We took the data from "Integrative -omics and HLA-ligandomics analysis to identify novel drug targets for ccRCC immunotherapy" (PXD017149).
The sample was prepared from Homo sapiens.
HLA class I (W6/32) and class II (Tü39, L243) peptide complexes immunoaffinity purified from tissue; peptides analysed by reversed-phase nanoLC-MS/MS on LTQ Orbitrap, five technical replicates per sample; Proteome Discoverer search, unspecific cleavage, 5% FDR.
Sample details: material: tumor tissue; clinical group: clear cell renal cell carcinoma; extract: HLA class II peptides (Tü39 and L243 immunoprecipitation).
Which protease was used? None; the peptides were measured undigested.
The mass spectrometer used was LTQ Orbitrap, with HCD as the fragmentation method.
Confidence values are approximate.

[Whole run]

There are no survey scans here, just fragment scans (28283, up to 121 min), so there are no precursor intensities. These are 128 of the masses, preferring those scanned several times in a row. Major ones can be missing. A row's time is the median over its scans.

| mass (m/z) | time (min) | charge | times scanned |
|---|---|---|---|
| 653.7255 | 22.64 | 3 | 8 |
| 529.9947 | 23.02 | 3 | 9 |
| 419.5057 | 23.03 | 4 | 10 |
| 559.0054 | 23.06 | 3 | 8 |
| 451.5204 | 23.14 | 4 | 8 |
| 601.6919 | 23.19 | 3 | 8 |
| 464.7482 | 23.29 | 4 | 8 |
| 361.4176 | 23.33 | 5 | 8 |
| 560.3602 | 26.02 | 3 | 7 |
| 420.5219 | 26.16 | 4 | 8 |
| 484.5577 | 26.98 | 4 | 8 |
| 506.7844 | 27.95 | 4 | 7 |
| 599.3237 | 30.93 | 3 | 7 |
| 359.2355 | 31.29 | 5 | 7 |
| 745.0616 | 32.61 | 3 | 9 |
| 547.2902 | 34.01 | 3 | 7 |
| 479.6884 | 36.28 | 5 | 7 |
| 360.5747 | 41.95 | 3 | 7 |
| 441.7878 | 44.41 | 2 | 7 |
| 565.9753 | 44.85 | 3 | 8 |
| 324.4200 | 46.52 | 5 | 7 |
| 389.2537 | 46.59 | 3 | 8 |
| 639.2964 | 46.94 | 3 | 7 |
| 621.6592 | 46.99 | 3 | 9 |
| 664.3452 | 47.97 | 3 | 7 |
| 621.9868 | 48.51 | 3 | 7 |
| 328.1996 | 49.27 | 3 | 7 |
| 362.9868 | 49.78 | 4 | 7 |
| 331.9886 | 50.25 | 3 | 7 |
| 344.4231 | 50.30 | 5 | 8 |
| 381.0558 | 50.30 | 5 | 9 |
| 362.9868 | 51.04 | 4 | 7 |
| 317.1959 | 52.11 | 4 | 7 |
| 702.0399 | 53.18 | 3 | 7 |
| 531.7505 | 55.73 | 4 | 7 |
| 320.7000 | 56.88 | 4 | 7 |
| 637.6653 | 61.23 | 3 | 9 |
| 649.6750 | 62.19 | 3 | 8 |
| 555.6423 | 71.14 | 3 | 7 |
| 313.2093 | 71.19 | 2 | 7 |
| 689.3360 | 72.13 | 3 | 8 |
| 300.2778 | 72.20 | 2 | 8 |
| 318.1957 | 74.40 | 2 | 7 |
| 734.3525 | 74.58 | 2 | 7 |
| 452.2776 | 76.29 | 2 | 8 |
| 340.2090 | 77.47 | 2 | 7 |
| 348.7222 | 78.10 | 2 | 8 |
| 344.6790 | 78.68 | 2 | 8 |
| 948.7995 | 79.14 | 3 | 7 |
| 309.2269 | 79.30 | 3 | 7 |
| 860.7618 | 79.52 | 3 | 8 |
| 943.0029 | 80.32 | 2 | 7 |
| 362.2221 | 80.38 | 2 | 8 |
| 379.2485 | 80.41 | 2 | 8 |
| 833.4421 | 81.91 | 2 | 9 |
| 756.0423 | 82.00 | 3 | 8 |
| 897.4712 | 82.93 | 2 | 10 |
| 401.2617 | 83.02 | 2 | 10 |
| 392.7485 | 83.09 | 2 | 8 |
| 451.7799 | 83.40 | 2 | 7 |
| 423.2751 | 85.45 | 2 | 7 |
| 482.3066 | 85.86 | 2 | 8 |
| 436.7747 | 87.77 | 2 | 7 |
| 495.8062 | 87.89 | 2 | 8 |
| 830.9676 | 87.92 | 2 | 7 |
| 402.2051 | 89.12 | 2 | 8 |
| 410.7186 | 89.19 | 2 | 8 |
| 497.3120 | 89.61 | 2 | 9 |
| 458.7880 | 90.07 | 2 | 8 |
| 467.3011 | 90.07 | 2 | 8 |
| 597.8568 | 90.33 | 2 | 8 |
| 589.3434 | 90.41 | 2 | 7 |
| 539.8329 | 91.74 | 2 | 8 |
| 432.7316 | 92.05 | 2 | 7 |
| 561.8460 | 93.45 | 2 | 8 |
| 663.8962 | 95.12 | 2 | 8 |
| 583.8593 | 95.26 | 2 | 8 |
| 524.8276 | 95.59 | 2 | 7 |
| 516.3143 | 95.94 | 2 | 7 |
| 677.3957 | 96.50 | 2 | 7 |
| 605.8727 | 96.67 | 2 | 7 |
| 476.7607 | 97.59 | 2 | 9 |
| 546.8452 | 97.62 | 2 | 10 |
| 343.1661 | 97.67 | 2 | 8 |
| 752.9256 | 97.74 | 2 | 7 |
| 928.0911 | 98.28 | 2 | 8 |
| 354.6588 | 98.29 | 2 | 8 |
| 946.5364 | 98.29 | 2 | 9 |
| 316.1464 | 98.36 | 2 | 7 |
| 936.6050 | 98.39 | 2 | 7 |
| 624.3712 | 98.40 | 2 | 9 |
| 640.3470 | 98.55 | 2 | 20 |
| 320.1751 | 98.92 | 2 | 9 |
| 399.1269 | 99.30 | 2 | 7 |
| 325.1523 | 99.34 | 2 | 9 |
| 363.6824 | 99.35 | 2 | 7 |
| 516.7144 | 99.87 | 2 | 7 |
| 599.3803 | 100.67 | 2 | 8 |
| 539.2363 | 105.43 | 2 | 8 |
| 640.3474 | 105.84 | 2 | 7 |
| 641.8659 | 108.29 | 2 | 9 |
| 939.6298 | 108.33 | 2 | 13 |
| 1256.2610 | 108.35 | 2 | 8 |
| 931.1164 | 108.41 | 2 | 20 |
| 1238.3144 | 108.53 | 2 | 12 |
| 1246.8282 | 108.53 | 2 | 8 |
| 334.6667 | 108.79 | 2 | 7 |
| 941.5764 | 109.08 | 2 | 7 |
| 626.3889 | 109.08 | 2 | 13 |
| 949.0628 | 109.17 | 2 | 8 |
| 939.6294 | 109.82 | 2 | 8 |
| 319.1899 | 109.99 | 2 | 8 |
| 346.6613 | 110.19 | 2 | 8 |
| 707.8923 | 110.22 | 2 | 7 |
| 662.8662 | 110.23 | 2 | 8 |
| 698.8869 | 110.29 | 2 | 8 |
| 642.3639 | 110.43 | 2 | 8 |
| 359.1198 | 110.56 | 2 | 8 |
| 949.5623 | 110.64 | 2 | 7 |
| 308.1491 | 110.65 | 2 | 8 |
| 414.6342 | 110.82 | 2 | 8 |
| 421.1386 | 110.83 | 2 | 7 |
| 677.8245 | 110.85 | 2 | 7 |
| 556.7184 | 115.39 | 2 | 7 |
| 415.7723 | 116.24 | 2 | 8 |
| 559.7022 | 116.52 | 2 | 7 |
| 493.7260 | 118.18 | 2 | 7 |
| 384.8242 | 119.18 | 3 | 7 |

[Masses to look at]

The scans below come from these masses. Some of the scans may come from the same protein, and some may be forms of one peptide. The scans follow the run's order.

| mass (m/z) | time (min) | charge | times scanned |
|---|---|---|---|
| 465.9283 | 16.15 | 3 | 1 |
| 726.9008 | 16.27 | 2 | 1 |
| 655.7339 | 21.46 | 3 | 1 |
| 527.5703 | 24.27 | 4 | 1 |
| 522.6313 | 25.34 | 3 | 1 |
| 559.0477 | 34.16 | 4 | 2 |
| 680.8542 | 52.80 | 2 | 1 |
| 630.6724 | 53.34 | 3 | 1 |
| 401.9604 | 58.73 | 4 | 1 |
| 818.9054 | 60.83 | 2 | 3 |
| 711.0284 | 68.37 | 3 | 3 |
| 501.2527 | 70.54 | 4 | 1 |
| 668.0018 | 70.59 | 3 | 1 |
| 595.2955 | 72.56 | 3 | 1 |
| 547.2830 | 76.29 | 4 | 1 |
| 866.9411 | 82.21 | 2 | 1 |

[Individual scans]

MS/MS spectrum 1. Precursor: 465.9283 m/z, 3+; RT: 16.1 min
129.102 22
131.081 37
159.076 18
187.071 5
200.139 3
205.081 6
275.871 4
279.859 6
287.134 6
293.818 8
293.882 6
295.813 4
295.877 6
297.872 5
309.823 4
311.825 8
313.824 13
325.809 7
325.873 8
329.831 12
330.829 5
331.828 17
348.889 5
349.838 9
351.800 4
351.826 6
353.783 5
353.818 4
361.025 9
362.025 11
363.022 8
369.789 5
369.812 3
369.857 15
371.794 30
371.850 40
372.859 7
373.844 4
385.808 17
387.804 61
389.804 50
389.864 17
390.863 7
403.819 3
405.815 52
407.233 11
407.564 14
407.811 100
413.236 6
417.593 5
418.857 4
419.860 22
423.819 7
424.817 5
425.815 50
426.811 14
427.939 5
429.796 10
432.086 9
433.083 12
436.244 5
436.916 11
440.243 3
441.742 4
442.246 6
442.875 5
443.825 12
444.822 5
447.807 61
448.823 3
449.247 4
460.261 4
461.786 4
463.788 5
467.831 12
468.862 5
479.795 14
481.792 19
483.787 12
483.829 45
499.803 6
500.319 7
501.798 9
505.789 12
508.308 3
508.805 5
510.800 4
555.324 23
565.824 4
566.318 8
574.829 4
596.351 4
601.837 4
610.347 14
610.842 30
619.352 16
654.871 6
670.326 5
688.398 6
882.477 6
Match: SAQVKGHGKKVADA
Probability correct: 99%
Protein: Hemoglobin subunit alpha (HBA1, P69905) (or a close relative)
Fragment ions:
205.081	y2
688.398	y7
413.236	y8 2+
882.477	y9
441.742	y9 2+
505.789	y10 2+
555.324	y11 2+
619.352	y12 2+
654.871	y13 2+
436.916	y13 3+
159.076	b2
287.134	b3
596.351	b12 2+
187.071	y2-H2O
610.347	y12-H2O 2+
610.842	y12-NH3 2+
131.081	a2

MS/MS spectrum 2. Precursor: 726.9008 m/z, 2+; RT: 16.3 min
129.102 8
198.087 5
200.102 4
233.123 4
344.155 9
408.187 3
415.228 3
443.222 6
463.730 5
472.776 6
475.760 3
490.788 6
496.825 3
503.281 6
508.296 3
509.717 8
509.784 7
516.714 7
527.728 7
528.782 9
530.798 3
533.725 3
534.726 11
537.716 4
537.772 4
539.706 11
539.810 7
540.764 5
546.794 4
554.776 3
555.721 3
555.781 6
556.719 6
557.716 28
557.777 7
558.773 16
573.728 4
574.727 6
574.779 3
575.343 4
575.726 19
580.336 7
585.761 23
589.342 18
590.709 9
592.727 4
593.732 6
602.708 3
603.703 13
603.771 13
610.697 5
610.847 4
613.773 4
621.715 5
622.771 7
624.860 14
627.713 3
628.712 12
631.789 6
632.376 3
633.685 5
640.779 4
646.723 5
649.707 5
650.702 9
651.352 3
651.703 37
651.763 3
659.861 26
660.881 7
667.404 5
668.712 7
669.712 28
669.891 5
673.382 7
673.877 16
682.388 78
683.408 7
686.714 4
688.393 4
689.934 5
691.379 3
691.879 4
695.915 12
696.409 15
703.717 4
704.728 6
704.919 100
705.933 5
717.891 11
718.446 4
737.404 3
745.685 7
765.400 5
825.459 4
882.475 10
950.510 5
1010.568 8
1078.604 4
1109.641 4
Compared with scan 1, this peptide measures about 57.02 Da heavier. Shared peaks include scan 1's y7 and y9. Shifted by that mass, divided by the ion's charge: that scan's b3 to 344.155 (b4 here), b12 2+ to 624.860 (b13 2+ here).
Match: GSAQVKGHGKKVADA
Probability correct: 99%
Protein: Hemoglobin subunit alpha (HBA1, P69905) (or a close relative)
Fragment ions:
503.281	y5
688.393	y7
825.459	y8
882.475	y9
1010.568	y10
1109.641	y11
344.155	b4
443.222	b5
765.400	b8
950.510	b10
475.760	b10 2+
1078.604	b11
539.810	b11 2+
589.342	b12 2+
624.860	b13 2+
610.847	y12-NH3 2+
198.087	b3-H2O
530.798	b11-H2O 2+
580.336	b12-H2O 2+
415.228	a5
737.404	a8
717.891	parent-H2O 2+

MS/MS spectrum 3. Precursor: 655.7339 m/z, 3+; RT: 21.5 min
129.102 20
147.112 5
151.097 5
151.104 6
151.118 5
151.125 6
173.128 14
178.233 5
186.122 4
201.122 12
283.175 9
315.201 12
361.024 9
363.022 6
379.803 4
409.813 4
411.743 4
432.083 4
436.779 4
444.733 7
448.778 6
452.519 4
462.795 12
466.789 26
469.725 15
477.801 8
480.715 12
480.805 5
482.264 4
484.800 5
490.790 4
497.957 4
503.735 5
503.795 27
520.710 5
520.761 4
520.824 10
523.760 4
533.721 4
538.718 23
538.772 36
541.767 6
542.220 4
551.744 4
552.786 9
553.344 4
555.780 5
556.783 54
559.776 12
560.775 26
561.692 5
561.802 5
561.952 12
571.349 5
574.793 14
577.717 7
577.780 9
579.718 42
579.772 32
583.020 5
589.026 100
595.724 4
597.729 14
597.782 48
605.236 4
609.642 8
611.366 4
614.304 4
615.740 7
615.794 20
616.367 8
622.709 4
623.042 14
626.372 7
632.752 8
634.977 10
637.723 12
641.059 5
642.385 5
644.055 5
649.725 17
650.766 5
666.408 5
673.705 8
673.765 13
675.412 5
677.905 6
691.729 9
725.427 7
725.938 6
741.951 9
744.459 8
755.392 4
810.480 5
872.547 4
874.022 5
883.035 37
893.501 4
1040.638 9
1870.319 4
Match: VTPGKKAAATPAKKTVTPAK
Probability correct: 99%
Protein: Nucleolin (NCL, P19338)
Fragment ions:
147.112	y1
315.201	y3
616.367	y6
744.459	y7
872.547	y8
436.779	y8 2+
1040.638	y10
520.824	y10 2+
571.349	y11 2+
642.385	y13 2+
677.905	y14 2+
741.951	y15 2+
883.035	y18 2+
589.026	y18 3+
622.709	y19 3+
201.122	b2
611.366	b13 2+
675.412	b14 2+
725.938	b15 2+
129.102	y1-H2O
874.022	y18-H2O 2+
666.408	b14-H2O 2+
173.128	a2
649.725	parent-H2O 3+

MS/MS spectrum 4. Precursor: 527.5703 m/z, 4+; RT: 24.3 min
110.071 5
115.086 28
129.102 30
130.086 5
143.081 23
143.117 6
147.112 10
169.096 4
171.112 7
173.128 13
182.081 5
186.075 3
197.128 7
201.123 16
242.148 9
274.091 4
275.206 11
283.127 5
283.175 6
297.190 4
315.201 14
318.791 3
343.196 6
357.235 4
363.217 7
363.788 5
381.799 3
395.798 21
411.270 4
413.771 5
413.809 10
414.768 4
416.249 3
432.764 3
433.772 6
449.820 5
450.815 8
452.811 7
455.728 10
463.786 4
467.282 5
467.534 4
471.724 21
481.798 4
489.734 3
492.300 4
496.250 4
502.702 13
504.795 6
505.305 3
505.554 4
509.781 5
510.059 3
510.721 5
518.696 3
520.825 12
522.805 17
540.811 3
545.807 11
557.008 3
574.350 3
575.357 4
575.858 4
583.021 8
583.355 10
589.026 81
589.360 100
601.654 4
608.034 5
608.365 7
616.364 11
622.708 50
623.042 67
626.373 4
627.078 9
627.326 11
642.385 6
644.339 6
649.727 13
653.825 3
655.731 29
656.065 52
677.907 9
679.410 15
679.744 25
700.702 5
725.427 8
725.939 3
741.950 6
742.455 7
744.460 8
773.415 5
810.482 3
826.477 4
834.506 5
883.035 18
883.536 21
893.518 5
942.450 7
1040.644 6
Against scan 3, the neutral mass is about 142.07 Da heavier. Shared peaks include that scan's y10, y10 2+, y13 2+, y14 2+, y15 2+, y18 2+, y18 3+ and y19 3+. Shifted by that mass: scan 3's b2 to 343.196 (b4 here).
Match: AAVTPGKKAAATPAKKTVTPAK
Probability correct: 99%
Protein: Nucleolin (NCL, P19338)
Fragment ions:
147.112	y1
315.201	y3
416.249	y4
616.364	y6
744.460	y7
1040.644	y10
520.825	y10 2+
642.385	y13 2+
677.907	y14 2+
741.950	y15 2+
834.506	y17 2+
883.035	y18 2+
589.026	y18 3+
622.708	y19 3+
467.282	y19 4+
655.731	y20 3+
679.410	y21 3+
143.081	b2
242.148	b3
343.196	b4
129.102	y1-H2O
130.086	y1-NH3
201.123	y2-NH3
297.190	y3-H2O
463.786	y9-NH3 2+
115.086	a2
283.175	PGK internal
411.270	PGKK internal
467.534	y19 4+ M+1
589.360	y18 3+ M+1
623.042	y19 3+ M+1
656.065	y20 3+ M+1
679.744	y21 3+ M+1
742.455	y15 2+ M+1
883.536	y18 2+ M+1

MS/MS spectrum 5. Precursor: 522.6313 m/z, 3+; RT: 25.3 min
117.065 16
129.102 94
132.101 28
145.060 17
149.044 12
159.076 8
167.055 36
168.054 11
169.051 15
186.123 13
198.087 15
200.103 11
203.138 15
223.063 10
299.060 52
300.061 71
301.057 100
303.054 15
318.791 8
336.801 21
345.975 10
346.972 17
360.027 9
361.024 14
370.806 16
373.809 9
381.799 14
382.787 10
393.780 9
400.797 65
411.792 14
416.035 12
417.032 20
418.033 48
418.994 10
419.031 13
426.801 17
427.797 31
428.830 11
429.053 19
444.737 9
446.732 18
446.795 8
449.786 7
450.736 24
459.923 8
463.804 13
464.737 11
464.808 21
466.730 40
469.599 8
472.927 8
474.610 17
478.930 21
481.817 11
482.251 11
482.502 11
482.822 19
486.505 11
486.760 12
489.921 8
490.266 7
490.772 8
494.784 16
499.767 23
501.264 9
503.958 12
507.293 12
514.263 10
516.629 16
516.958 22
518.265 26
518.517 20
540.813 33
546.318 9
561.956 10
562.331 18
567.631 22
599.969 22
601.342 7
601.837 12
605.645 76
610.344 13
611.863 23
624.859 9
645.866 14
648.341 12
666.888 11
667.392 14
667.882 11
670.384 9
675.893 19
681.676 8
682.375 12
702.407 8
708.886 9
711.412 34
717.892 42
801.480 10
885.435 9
Match: GSAQVKGHGKKVADAL
Probability correct: 99%
Protein: Hemoglobin subunit alpha (HBA1, P69905) (or a close relative)
Fragment ions:
132.101	y1
203.138	y2
801.480	y8
562.331	y11 2+
611.863	y12 2+
675.893	y13 2+
711.412	y14 2+
474.610	y14 3+
145.060	b2
624.859	b13 2+
682.375	b14 2+
717.892	b15 2+
666.888	y13-H2O 2+
702.407	y14-H2O 2+
198.087	b3-H2O
708.886	b15-H2O 2+
117.065	a2
516.629	parent-H2O 3+
516.958	parent-H2O 3+ M+1
667.392	y13-H2O 2+ M+1

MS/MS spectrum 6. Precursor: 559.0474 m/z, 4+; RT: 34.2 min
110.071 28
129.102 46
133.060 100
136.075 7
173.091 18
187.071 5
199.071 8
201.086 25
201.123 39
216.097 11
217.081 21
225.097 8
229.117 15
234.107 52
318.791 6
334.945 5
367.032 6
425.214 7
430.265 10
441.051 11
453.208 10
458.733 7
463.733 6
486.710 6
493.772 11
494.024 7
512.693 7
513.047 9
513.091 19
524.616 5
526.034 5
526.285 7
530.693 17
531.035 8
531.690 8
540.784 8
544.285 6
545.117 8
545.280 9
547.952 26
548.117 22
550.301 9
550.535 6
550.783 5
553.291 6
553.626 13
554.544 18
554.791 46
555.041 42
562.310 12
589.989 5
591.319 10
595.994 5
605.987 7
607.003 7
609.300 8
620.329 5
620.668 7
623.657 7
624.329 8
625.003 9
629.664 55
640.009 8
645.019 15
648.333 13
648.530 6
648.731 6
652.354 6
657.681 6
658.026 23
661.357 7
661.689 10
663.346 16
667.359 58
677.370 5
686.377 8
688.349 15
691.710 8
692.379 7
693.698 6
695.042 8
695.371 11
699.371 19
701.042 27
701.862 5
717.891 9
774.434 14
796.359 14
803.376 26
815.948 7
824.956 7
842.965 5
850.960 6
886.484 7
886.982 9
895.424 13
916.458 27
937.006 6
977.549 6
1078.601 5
Match: DLSHGSAQVKGHGKKVADALTN
Probability correct: 99%
Protein: Hemoglobin subunit alpha (HBA1, P69905) (or a close relative)
Fragment ions:
133.060	y1
234.107	y2
640.009	y19 3+
229.117	b2
453.208	b4
796.359	b8
895.424	b9
609.300	b12 2+
701.862	b14 2+
850.960	b17 2+
605.987	b18 3+
629.664	b19 3+
667.359	b20 3+
701.042	b21 3+
216.097	y2-H2O
217.081	y2-NH3
661.357	y13-NH3 2+
774.434	y15-H2O 2+
201.123	a2
425.214	a4
554.544	parent-H2O 4+
554.791	parent-NH3 4+
187.071	AD internal
225.097	SH internal
110.071	immonium H
555.041	parent-NH3 4+ M+1

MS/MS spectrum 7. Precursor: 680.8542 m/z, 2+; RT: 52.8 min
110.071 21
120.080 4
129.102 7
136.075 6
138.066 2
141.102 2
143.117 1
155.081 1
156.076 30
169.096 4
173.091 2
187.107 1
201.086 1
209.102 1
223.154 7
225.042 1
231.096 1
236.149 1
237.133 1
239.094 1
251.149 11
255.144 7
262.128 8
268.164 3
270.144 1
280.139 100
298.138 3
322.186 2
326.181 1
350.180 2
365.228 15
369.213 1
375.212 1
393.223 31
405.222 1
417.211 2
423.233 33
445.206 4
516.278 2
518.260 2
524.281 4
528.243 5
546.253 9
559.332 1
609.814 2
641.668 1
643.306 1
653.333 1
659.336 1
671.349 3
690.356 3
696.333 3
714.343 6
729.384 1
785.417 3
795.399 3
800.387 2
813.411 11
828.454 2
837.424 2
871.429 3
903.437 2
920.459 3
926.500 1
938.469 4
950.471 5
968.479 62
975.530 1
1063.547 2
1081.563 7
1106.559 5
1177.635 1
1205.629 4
Match: AAHLPAEFTPAVH
Probability correct: 99%
Protein: Hemoglobin subunit alpha (HBA1, P69905) (or a close relative)
Fragment ions:
156.076	y1
255.144	y2
326.181	y3
423.233	y4
524.281	y5
671.349	y6
800.387	y7
871.429	y8
968.479	y9
1081.563	y10
609.814	y11 2+
280.139	b3
393.223	b4
690.356	b7
837.424	b8
938.469	b9
518.260	b10 2+
1106.559	b11
1205.629	b12
138.066	y1-H2O
237.133	y2-H2O
405.222	y4-H2O
653.333	y6-H2O
950.471	y9-H2O
1063.547	y10-H2O
262.128	b3-H2O
375.212	b4-H2O
920.459	b9-H2O
365.228	a4
1177.635	a12
141.102	PA-CO internal
169.096	PA internal
173.091	AE-CO internal
201.086	AE internal
209.102	AH internal
223.154	HL-CO internal
251.149	HL internal
268.164	PAV internal
270.144	TPA internal
298.138	PAE internal
322.186	AHL internal
369.213	TPAV internal
417.211	FTPA internal
445.206	PAEF internal
546.253	PAEFT internal
643.306	PAEFTP internal
110.071	immonium H
120.080	immonium F

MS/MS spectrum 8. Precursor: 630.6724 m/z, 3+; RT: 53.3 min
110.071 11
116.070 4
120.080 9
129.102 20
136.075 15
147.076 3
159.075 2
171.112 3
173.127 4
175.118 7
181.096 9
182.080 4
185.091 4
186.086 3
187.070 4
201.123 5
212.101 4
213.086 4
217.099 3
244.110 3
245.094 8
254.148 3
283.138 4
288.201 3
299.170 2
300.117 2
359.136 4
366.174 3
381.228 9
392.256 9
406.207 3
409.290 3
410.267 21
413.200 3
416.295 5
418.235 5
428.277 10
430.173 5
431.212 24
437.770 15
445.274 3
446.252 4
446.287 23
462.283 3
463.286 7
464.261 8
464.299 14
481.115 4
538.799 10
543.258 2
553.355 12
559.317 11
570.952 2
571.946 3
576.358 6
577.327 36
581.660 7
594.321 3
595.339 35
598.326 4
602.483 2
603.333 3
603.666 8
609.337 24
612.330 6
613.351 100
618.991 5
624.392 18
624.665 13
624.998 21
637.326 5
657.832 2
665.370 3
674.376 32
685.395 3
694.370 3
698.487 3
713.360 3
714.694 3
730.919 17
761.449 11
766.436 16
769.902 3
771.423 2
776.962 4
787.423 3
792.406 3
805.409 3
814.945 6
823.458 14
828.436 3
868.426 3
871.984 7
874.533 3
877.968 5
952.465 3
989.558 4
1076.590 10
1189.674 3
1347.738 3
Match: M[Oxidation]PNALSALSDLHAHKLR
Probability correct: 99%
Protein: Hemoglobin subunit alpha (HBA1, P69905) (or a close relative)
Fragment ions:
175.118	y1
288.201	y2
416.295	y3
553.355	y4
624.392	y5
761.449	y6
381.228	y6 2+
874.533	y7
437.770	y7 2+
989.558	y8
1076.590	y9
538.799	y9 2+
1189.674	y10
595.339	y10 2+
1347.738	y12
674.376	y12 2+
730.919	y13 2+
766.436	y14 2+
823.458	y15 2+
871.984	y16 2+
581.660	y16 3+
245.094	b2
359.136	b3
430.173	b4
543.258	b5
665.370	y12-H2O 2+
814.945	y15-NH3 2+
181.096	b2-CH4SO
366.174	b4-CH4SO
637.326	b7-CH4SO
952.465	b10-CH4SO
217.099	a2
609.337	parent-CH4SO 3+
624.665	parent-H2O 3+
624.998	parent-NH3 3+
283.138	PNA internal
299.170	NAL internal
110.071	immonium H

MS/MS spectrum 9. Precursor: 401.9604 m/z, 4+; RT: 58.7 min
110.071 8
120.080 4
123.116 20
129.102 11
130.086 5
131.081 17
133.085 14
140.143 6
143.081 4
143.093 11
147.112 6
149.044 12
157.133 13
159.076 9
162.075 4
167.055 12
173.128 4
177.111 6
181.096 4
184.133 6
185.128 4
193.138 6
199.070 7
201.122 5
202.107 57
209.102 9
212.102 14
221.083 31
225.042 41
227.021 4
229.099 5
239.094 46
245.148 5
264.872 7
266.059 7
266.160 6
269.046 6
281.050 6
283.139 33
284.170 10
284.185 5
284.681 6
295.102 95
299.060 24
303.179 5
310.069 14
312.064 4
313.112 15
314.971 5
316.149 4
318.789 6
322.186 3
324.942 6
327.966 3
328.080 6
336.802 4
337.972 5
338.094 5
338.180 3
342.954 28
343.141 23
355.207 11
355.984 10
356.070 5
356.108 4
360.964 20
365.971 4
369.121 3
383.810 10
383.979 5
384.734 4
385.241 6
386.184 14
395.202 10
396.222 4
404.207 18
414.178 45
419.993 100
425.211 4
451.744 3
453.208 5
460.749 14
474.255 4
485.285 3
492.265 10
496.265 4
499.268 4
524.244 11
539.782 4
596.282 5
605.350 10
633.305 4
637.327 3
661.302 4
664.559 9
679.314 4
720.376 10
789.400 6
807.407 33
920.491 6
Match: MPNALSALSDLHAHK
Probability correct: 99%
Protein: Hemoglobin subunit alpha (HBA1, P69905) (or a close relative)
Fragment ions:
147.112	y1
284.170	y2
355.207	y3
492.265	y4
605.350	y5
303.179	y5 2+
720.376	y6
807.407	y7
404.207	y7 2+
920.491	y8
460.749	y8 2+
496.265	y9 2+
539.782	y10 2+
229.099	b2
343.141	b3
414.178	b4
129.102	y1-H2O
130.086	y1-NH3
266.160	y2-H2O
338.180	y3-NH3
474.255	y4-H2O
789.400	y7-H2O
395.202	y7-H2O 2+
451.744	y8-H2O 2+
596.282	b6-H2O
386.184	a4
283.139	PNA internal
316.149	LSD internal
322.186	LHA internal
385.241	LSAL internal
396.222	PNAL internal
453.208	SDLH internal
110.071	immonium H

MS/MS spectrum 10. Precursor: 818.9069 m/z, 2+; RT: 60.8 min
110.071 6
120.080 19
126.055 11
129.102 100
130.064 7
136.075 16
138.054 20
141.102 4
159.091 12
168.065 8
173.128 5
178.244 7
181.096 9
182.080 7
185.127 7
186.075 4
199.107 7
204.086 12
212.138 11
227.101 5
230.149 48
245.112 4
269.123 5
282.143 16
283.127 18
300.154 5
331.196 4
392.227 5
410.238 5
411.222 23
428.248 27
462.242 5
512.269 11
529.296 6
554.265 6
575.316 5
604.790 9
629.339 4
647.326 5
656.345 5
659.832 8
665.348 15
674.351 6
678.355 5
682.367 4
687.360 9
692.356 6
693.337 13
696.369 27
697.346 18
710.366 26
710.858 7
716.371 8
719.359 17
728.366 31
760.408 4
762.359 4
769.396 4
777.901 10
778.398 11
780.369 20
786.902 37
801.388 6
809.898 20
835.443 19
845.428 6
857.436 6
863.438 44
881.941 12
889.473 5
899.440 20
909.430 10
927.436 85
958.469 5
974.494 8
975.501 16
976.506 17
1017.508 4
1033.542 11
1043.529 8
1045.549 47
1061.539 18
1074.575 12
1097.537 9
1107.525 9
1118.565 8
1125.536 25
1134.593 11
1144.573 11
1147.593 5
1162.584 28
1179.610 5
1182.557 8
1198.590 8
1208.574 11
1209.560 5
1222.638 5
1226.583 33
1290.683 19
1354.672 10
Match: ERM[Oxidation]FLSFPTTKTY
Probability correct: 99%
Protein: Hemoglobin subunit alpha (HBA1, P69905) (or a close relative)
Fragment ions:
182.080	y1
283.127	y2
411.222	y3
512.269	y4
710.366	y6
857.436	y7
693.337	b5
780.369	b6
927.436	b7
1125.536	b9
1226.583	b10
1354.672	b11
728.366	b12 2+
692.356	y6-H2O
269.123	b2-NH3
629.339	b5-CH4SO
716.371	b6-CH4SO
762.359	b6-H2O
863.438	b7-CH4SO
909.430	b7-H2O
1061.539	b9-CH4SO
1107.525	b9-H2O
554.265	b9-H2O 2+
1162.584	b10-CH4SO
1208.574	b10-H2O
1209.560	b10-NH3
604.790	b10-H2O 2+
1290.683	b11-CH4SO
719.359	b12-H2O 2+
899.440	a7
1097.537	a9
1198.590	a10
786.902	parent-CH4SO 2+
809.898	parent-H2O 2+
282.143	PTT-H2O internal
300.154	PTT internal
331.196	TTK internal
428.248	PTTK internal
529.296	PTTKT internal
120.080	immonium F
136.075	immonium Y

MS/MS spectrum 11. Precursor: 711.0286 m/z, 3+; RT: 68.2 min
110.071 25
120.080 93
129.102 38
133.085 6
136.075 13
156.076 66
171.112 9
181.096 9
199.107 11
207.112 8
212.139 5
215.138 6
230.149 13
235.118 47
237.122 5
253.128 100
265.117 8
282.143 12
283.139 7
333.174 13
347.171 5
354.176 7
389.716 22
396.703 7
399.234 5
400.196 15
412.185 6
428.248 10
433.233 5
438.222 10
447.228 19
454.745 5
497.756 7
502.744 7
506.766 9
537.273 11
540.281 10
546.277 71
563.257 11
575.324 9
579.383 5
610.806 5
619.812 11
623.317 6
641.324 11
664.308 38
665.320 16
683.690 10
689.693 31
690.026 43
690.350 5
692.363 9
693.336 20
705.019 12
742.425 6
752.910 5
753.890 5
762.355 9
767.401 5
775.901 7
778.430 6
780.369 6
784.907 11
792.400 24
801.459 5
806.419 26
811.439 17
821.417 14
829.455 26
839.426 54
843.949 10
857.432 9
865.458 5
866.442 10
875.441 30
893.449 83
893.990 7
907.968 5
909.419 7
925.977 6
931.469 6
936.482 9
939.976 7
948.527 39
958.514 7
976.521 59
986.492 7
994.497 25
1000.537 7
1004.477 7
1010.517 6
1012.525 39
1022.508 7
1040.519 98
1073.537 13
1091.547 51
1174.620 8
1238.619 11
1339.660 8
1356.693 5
Match: LERM[Oxidation]FLSFPTTKTYFPH
Probability correct: 99%
Protein: Hemoglobin subunit alpha (HBA1, P69905) (or a close relative)
Fragment ions:
156.076	y1
253.128	y2
400.196	y3
563.257	y4
664.308	y5
792.400	y6
396.703	y6 2+
994.497	y8
497.756	y8 2+
1091.547	y9
399.234	b3
693.336	b5
347.171	b5 2+
806.419	b6
893.449	b7
447.228	b7 2+
1040.519	b8
1238.619	b10
619.812	b10 2+
1339.660	b11
784.907	b13 2+
866.442	b14 2+
939.976	b15 2+
235.118	y2-H2O
1073.537	y9-H2O
537.273	y9-H2O 2+
742.425	b6-CH4SO
829.455	b7-CH4SO
875.441	b7-H2O
438.222	b7-H2O 2+
976.521	b8-CH4SO
1022.508	b8-H2O
1174.620	b10-CH4SO
610.806	b10-H2O 2+
775.901	b13-H2O 2+
857.432	b14-H2O 2+
931.469	b15-NH3 2+
215.138	a2
778.430	a6
865.458	a7
1012.525	a8
689.693	parent-CH4SO 3+
705.019	parent-H2O 3+
171.112	PT-CO internal
181.096	PT-H2O internal
199.107	PT internal
212.139	TK-H2O internal
230.149	TK internal
237.122	TY-CO internal
265.117	TY internal
412.185	TYF internal
428.248	PTTK internal
540.281	KTYF internal
692.363	PTTKTY internal
110.071	immonium H
120.080	immonium F
136.075	immonium Y
690.026	parent-CH4SO 3+ M+1

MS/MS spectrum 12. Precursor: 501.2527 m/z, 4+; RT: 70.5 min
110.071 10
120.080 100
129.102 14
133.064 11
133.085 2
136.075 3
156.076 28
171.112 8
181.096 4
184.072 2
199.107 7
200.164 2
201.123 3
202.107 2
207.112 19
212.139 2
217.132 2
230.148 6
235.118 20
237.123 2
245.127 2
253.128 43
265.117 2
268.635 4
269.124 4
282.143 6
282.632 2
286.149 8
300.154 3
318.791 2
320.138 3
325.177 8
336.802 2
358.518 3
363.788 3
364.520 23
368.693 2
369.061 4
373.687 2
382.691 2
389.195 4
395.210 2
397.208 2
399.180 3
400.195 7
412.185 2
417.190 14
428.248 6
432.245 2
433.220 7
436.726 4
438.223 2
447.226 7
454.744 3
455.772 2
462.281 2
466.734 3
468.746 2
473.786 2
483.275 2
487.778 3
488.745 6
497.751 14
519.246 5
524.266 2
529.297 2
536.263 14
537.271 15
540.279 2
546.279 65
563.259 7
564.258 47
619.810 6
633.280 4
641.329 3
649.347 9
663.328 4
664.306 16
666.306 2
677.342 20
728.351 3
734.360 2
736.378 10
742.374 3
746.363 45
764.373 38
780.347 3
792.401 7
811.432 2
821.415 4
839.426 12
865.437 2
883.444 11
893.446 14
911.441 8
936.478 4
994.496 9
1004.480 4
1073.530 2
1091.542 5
Compared with scan 11, the neutral mass is about 129.08 Da lighter. Shared peaks include scan 11's y2, y3, y4, y5, y6, y8, y8 2+ and y9. Moved by the same mass, divided by the ion's charge: scan 11's b5 to 564.258 (b4 here), b5 2+ to 282.632 (b4 2+ here), b6 to 677.342 (b5 here), b7 to 764.373 (b6 here), b7 2+ to 382.691 (b6 2+ here).
Match: ERMFLSFPTTKTYFPH
Probability correct: 99%
Protein: Hemoglobin subunit alpha (HBA1, P69905) (or a close relative)
Fragment ions:
156.076	y1
253.128	y2
400.195	y3
563.259	y4
664.306	y5
792.401	y6
893.446	y7
447.226	y7 2+
994.496	y8
497.751	y8 2+
1091.542	y9
546.279	y9 2+
364.520	y9 3+
619.810	y10 2+
663.328	y11 2+
397.208	y13 4+
286.149	b2
417.190	b3
564.258	b4
282.632	b4 2+
677.342	b5
764.373	b6
382.691	b6 2+
911.441	b7
235.118	y2-H2O
438.223	y7-H2O 2+
488.745	y8-H2O 2+
1073.530	y9-H2O
537.271	y9-H2O 2+
269.124	b2-NH3
399.180	b3-H2O
746.363	b6-H2O
373.687	b6-H2O 2+
389.195	a3
536.263	a4
649.347	a5
736.378	a6
883.444	a7
171.112	PT-CO internal
181.096	PT-H2O internal
199.107	PT internal
201.123	LS internal
212.139	TK-H2O internal
217.132	FP-CO internal
230.148	TK internal
237.123	TY-CO internal
245.127	FP internal
265.117	TY internal
282.143	PTT-H2O internal
300.154	PTT internal
412.185	TYF internal
428.248	PTTK internal
432.245	TTKT internal
529.297	PTTKT internal
540.279	KTYF internal
110.071	immonium H
120.080	immonium F
136.075	immonium Y

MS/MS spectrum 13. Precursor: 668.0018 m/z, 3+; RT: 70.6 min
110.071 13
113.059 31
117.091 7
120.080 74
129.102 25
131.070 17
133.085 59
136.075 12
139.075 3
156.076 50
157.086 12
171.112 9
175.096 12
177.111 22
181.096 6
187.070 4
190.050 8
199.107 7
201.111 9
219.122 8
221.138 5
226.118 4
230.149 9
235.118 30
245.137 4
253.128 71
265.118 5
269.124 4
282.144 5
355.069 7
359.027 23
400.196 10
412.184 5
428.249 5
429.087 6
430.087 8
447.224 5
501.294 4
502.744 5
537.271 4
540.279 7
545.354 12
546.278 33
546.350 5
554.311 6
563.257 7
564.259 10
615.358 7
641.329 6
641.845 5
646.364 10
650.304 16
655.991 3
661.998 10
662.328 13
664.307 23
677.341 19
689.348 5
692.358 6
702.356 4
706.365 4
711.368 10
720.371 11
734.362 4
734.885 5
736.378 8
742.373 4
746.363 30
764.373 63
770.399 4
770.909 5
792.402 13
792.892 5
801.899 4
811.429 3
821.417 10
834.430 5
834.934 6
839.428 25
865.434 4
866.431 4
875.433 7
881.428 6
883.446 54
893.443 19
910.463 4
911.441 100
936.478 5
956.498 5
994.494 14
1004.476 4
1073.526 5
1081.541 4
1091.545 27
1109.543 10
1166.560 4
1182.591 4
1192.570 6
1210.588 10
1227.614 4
The same neutral mass as scan 12, in a different charge state and at about the same time. Recurring here: that scan's y4, y5, y6, y7, y7 2+, y8, y9 and y9 2+.
Match: ERMFLSFPTTKTYFPH
Probability correct: 99%
Protein: Hemoglobin subunit alpha (HBA1, P69905) (or a close relative)
Fragment ions:
156.076	y1
253.128	y2
400.196	y3
563.257	y4
664.307	y5
792.402	y6
893.443	y7
447.224	y7 2+
994.494	y8
1091.545	y9
546.278	y9 2+
564.259	b4
677.341	b5
764.373	b6
911.441	b7
1109.543	b9
1210.588	b10
720.371	b12 2+
801.899	b13 2+
875.433	b14 2+
235.118	y2-H2O
537.271	y9-H2O 2+
269.124	b2-NH3
746.363	b6-H2O
1192.570	b10-H2O
711.368	b12-H2O 2+
792.892	b13-H2O 2+
866.431	b14-H2O 2+
736.378	a6
883.446	a7
1081.541	a9
1182.591	a10
661.998	parent-H2O 3+
662.328	parent-NH3 3+
171.112	PT-CO internal
181.096	PT-H2O internal
199.107	PT internal
230.149	TK internal
265.118	TY internal
412.184	TYF internal
428.249	PTTK internal
540.279	KTYF internal
692.358	PTTKTY internal
110.071	immonium H
120.080	immonium F
136.075	immonium Y

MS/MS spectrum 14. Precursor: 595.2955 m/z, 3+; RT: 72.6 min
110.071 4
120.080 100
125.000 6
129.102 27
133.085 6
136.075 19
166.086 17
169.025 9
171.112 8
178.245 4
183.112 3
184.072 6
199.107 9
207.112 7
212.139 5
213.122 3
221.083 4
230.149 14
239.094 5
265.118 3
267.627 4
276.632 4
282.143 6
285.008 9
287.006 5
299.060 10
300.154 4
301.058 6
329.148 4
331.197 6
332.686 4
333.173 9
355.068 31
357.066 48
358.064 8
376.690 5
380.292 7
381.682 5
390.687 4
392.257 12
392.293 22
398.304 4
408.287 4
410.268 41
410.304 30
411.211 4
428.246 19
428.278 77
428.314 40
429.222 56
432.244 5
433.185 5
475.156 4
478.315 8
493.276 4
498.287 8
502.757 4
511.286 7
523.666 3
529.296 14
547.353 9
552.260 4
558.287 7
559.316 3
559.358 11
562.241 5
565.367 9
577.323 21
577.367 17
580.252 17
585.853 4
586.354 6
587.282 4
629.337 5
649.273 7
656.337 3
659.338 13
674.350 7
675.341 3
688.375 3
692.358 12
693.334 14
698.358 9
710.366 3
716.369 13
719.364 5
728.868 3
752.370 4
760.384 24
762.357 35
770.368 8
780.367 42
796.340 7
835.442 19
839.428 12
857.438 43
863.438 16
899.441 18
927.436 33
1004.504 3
Relative to scan 10, the neutral mass is about 147.07 Da heavier. Shared peaks include that scan's b5, b6 and b7. Moved by the same mass: scan 10's y1 to 329.148 (y2 here), y3 to 558.287 (y4 here), y4 to 659.338 (y5 here), y6 to 857.438 (y7 here), y7 to 1004.504 (y8 here).
Match: ERM[Oxidation]FLSFPTTKTYF
Probability correct: 99%
Protein: Hemoglobin subunit alpha (HBA1, P69905) (or a close relative)
Fragment ions:
166.086	y1
329.148	y2
558.287	y4
659.338	y5
760.384	y6
857.438	y7
429.222	y7 2+
1004.504	y8
502.757	y8 2+
433.185	b3
580.252	b4
693.334	b5
780.367	b6
390.687	b6 2+
927.436	b7
839.428	y7-H2O
562.241	b4-H2O
629.337	b5-CH4SO
716.369	b6-CH4SO
762.357	b6-H2O
381.682	b6-H2O 2+
863.438	b7-CH4SO
719.364	b12-H2O 2+
552.260	a4
752.370	a6
899.441	a7
282.143	PTT-H2O internal
300.154	PTT internal
331.197	TTK internal
428.246	PTTK internal
432.244	TTKT internal
529.296	PTTKT internal
692.358	PTTKTY internal
120.080	immonium F
136.075	immonium Y

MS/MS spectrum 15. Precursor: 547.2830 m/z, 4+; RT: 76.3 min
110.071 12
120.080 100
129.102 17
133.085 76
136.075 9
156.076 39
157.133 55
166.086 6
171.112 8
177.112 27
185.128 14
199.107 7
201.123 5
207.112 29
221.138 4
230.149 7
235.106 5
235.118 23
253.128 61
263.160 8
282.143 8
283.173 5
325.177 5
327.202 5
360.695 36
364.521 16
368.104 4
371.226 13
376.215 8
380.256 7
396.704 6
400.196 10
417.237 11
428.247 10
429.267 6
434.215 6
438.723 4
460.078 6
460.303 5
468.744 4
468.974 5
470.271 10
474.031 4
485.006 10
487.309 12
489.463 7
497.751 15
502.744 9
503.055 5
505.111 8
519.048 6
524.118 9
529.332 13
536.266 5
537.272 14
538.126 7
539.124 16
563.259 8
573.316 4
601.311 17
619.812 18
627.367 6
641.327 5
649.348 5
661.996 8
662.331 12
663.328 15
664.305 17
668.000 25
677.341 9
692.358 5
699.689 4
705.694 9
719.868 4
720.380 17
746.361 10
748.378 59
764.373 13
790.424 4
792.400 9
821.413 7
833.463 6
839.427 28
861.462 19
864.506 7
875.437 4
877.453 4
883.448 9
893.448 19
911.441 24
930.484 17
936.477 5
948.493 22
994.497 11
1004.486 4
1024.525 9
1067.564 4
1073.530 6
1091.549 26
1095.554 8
Against scan 13, the neutral mass is about 184.12 Da heavier. Recurring here: that scan's y2, y3, y4, y5, y6, y7, y8 and y9. Moved by the same mass: that scan's b4 to 748.378 (b6 here), b5 to 861.462 (b7 here), b6 to 948.493 (b8 here), b7 to 1095.554 (b9 here).
Match: ALERMFLSFPTTKTYFPH
Probability correct: 99%
Protein: Hemoglobin subunit alpha (HBA1, P69905) (or a close relative)
Fragment ions:
156.076	y1
253.128	y2
400.196	y3
563.259	y4
664.305	y5
792.400	y6
396.704	y6 2+
893.448	y7
994.497	y8
497.751	y8 2+
1091.549	y9
364.521	y9 3+
619.812	y10 2+
663.328	y11 2+
719.868	y12 2+
668.000	y16 3+
705.694	y17 3+
185.128	b2
470.271	b4
601.311	b5
748.378	b6
861.462	b7
948.493	b8
1095.554	b9
235.118	y2-H2O
875.437	y7-H2O
1073.530	y9-H2O
537.272	y9-H2O 2+
930.484	b8-H2O
157.133	a2
573.316	a5
720.380	a6
833.463	a7
1067.564	a9
171.112	PT-CO internal
199.107	PT internal
201.123	LS internal
207.112	SF-CO internal
230.149	TK internal
235.106	SF internal
428.247	PTTK internal
692.358	PTTKTY internal
110.071	immonium H
120.080	immonium F
136.075	immonium Y

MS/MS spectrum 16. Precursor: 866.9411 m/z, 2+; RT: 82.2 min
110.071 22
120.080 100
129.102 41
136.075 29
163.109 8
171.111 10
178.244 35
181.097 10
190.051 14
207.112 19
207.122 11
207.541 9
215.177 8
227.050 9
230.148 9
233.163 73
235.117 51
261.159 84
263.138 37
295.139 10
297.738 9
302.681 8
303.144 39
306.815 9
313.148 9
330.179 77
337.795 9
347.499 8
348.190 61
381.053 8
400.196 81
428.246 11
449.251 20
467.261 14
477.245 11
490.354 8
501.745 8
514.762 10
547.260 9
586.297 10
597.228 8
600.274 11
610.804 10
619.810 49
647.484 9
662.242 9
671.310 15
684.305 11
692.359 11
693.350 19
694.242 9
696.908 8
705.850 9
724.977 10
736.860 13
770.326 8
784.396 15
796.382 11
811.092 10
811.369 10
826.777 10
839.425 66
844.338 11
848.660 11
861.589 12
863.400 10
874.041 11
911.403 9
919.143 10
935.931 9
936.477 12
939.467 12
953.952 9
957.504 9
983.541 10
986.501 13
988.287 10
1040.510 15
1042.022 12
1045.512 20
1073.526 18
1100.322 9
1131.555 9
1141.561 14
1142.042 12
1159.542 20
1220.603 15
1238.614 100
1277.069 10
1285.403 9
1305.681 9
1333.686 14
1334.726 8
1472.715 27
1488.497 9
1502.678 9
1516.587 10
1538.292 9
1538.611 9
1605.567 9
Match: FLSFPTTKTYFPHF
Probability correct: 99%
Protein: Hemoglobin subunit alpha (HBA1, P69905) (or a close relative)
Fragment ions:
303.144	y2
400.196	y3
547.260	y4
811.369	y6
939.467	y7
1040.510	y8
1141.561	y9
1238.614	y10
619.810	y10 2+
1472.715	y12
736.860	y12 2+
261.159	b2
348.190	b3
1333.686	b11
784.396	b13 2+
1220.603	y10-H2O
610.804	y10-H2O 2+
330.179	b3-H2O
477.245	b4-H2O
233.163	a2
1305.681	a11
207.122	PH-CO internal
230.148	TK internal
235.117	PH internal
428.246	PTTK internal
692.359	PTTKTY internal
110.071	immonium H
120.080	immonium F
136.075	immonium Y

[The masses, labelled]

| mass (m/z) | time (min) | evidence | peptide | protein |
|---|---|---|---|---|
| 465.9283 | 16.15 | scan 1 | SAQVKGHGKKVADA | HBA1 (or a close relative) |
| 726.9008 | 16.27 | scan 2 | GSAQVKGHGKKVADA | HBA1 (or a close relative) |
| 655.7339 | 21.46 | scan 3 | VTPGKKAAATPAKKTVTPAK | NCL |
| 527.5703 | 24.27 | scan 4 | AAVTPGKKAAATPAKKTVTPAK | NCL |
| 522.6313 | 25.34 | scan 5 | GSAQVKGHGKKVADAL | HBA1 (or a close relative) |
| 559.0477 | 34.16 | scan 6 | DLSHGSAQVKGHGKKVADALTN | HBA1 (or a close relative) |
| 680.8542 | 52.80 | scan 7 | AAHLPAEFTPAVH | HBA1 (or a close relative) |
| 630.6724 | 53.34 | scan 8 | M[Oxidation]PNALSALSDLHAHKLR | HBA1 (or a close relative) |
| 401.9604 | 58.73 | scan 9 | MPNALSALSDLHAHK | HBA1 (or a close relative) |
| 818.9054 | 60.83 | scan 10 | ERM[Oxidation]FLSFPTTKTY | HBA1 (or a close relative) |
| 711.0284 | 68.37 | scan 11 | LERM[Oxidation]FLSFPTTKTYFPH | HBA1 (or a close relative) |
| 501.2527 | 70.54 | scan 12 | ERMFLSFPTTKTYFPH | HBA1 (or a close relative) |
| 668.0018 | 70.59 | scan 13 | ERMFLSFPTTKTYFPH | HBA1 (or a close relative) |
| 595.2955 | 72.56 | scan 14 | ERM[Oxidation]FLSFPTTKTYF | HBA1 (or a close relative) |
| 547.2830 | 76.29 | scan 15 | ALERMFLSFPTTKTYFPH | HBA1 (or a close relative) |
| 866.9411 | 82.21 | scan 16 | FLSFPTTKTYFPHF | HBA1 (or a close relative) |

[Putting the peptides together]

- Scans 1, 2, 5, 6, 7, 8, 9, 10, 11, 12, 13, 14, 15 and 16: 13 peptides of Hemoglobin subunit alpha (HBA1, P69905). These scans cover residues 29-69, 77-93 and 111-123 of its 142 residues.
- Scans 3 and 4: 2 peptides of Nucleolin (NCL, P19338). These scans cover residues 81-102 of its 710 residues.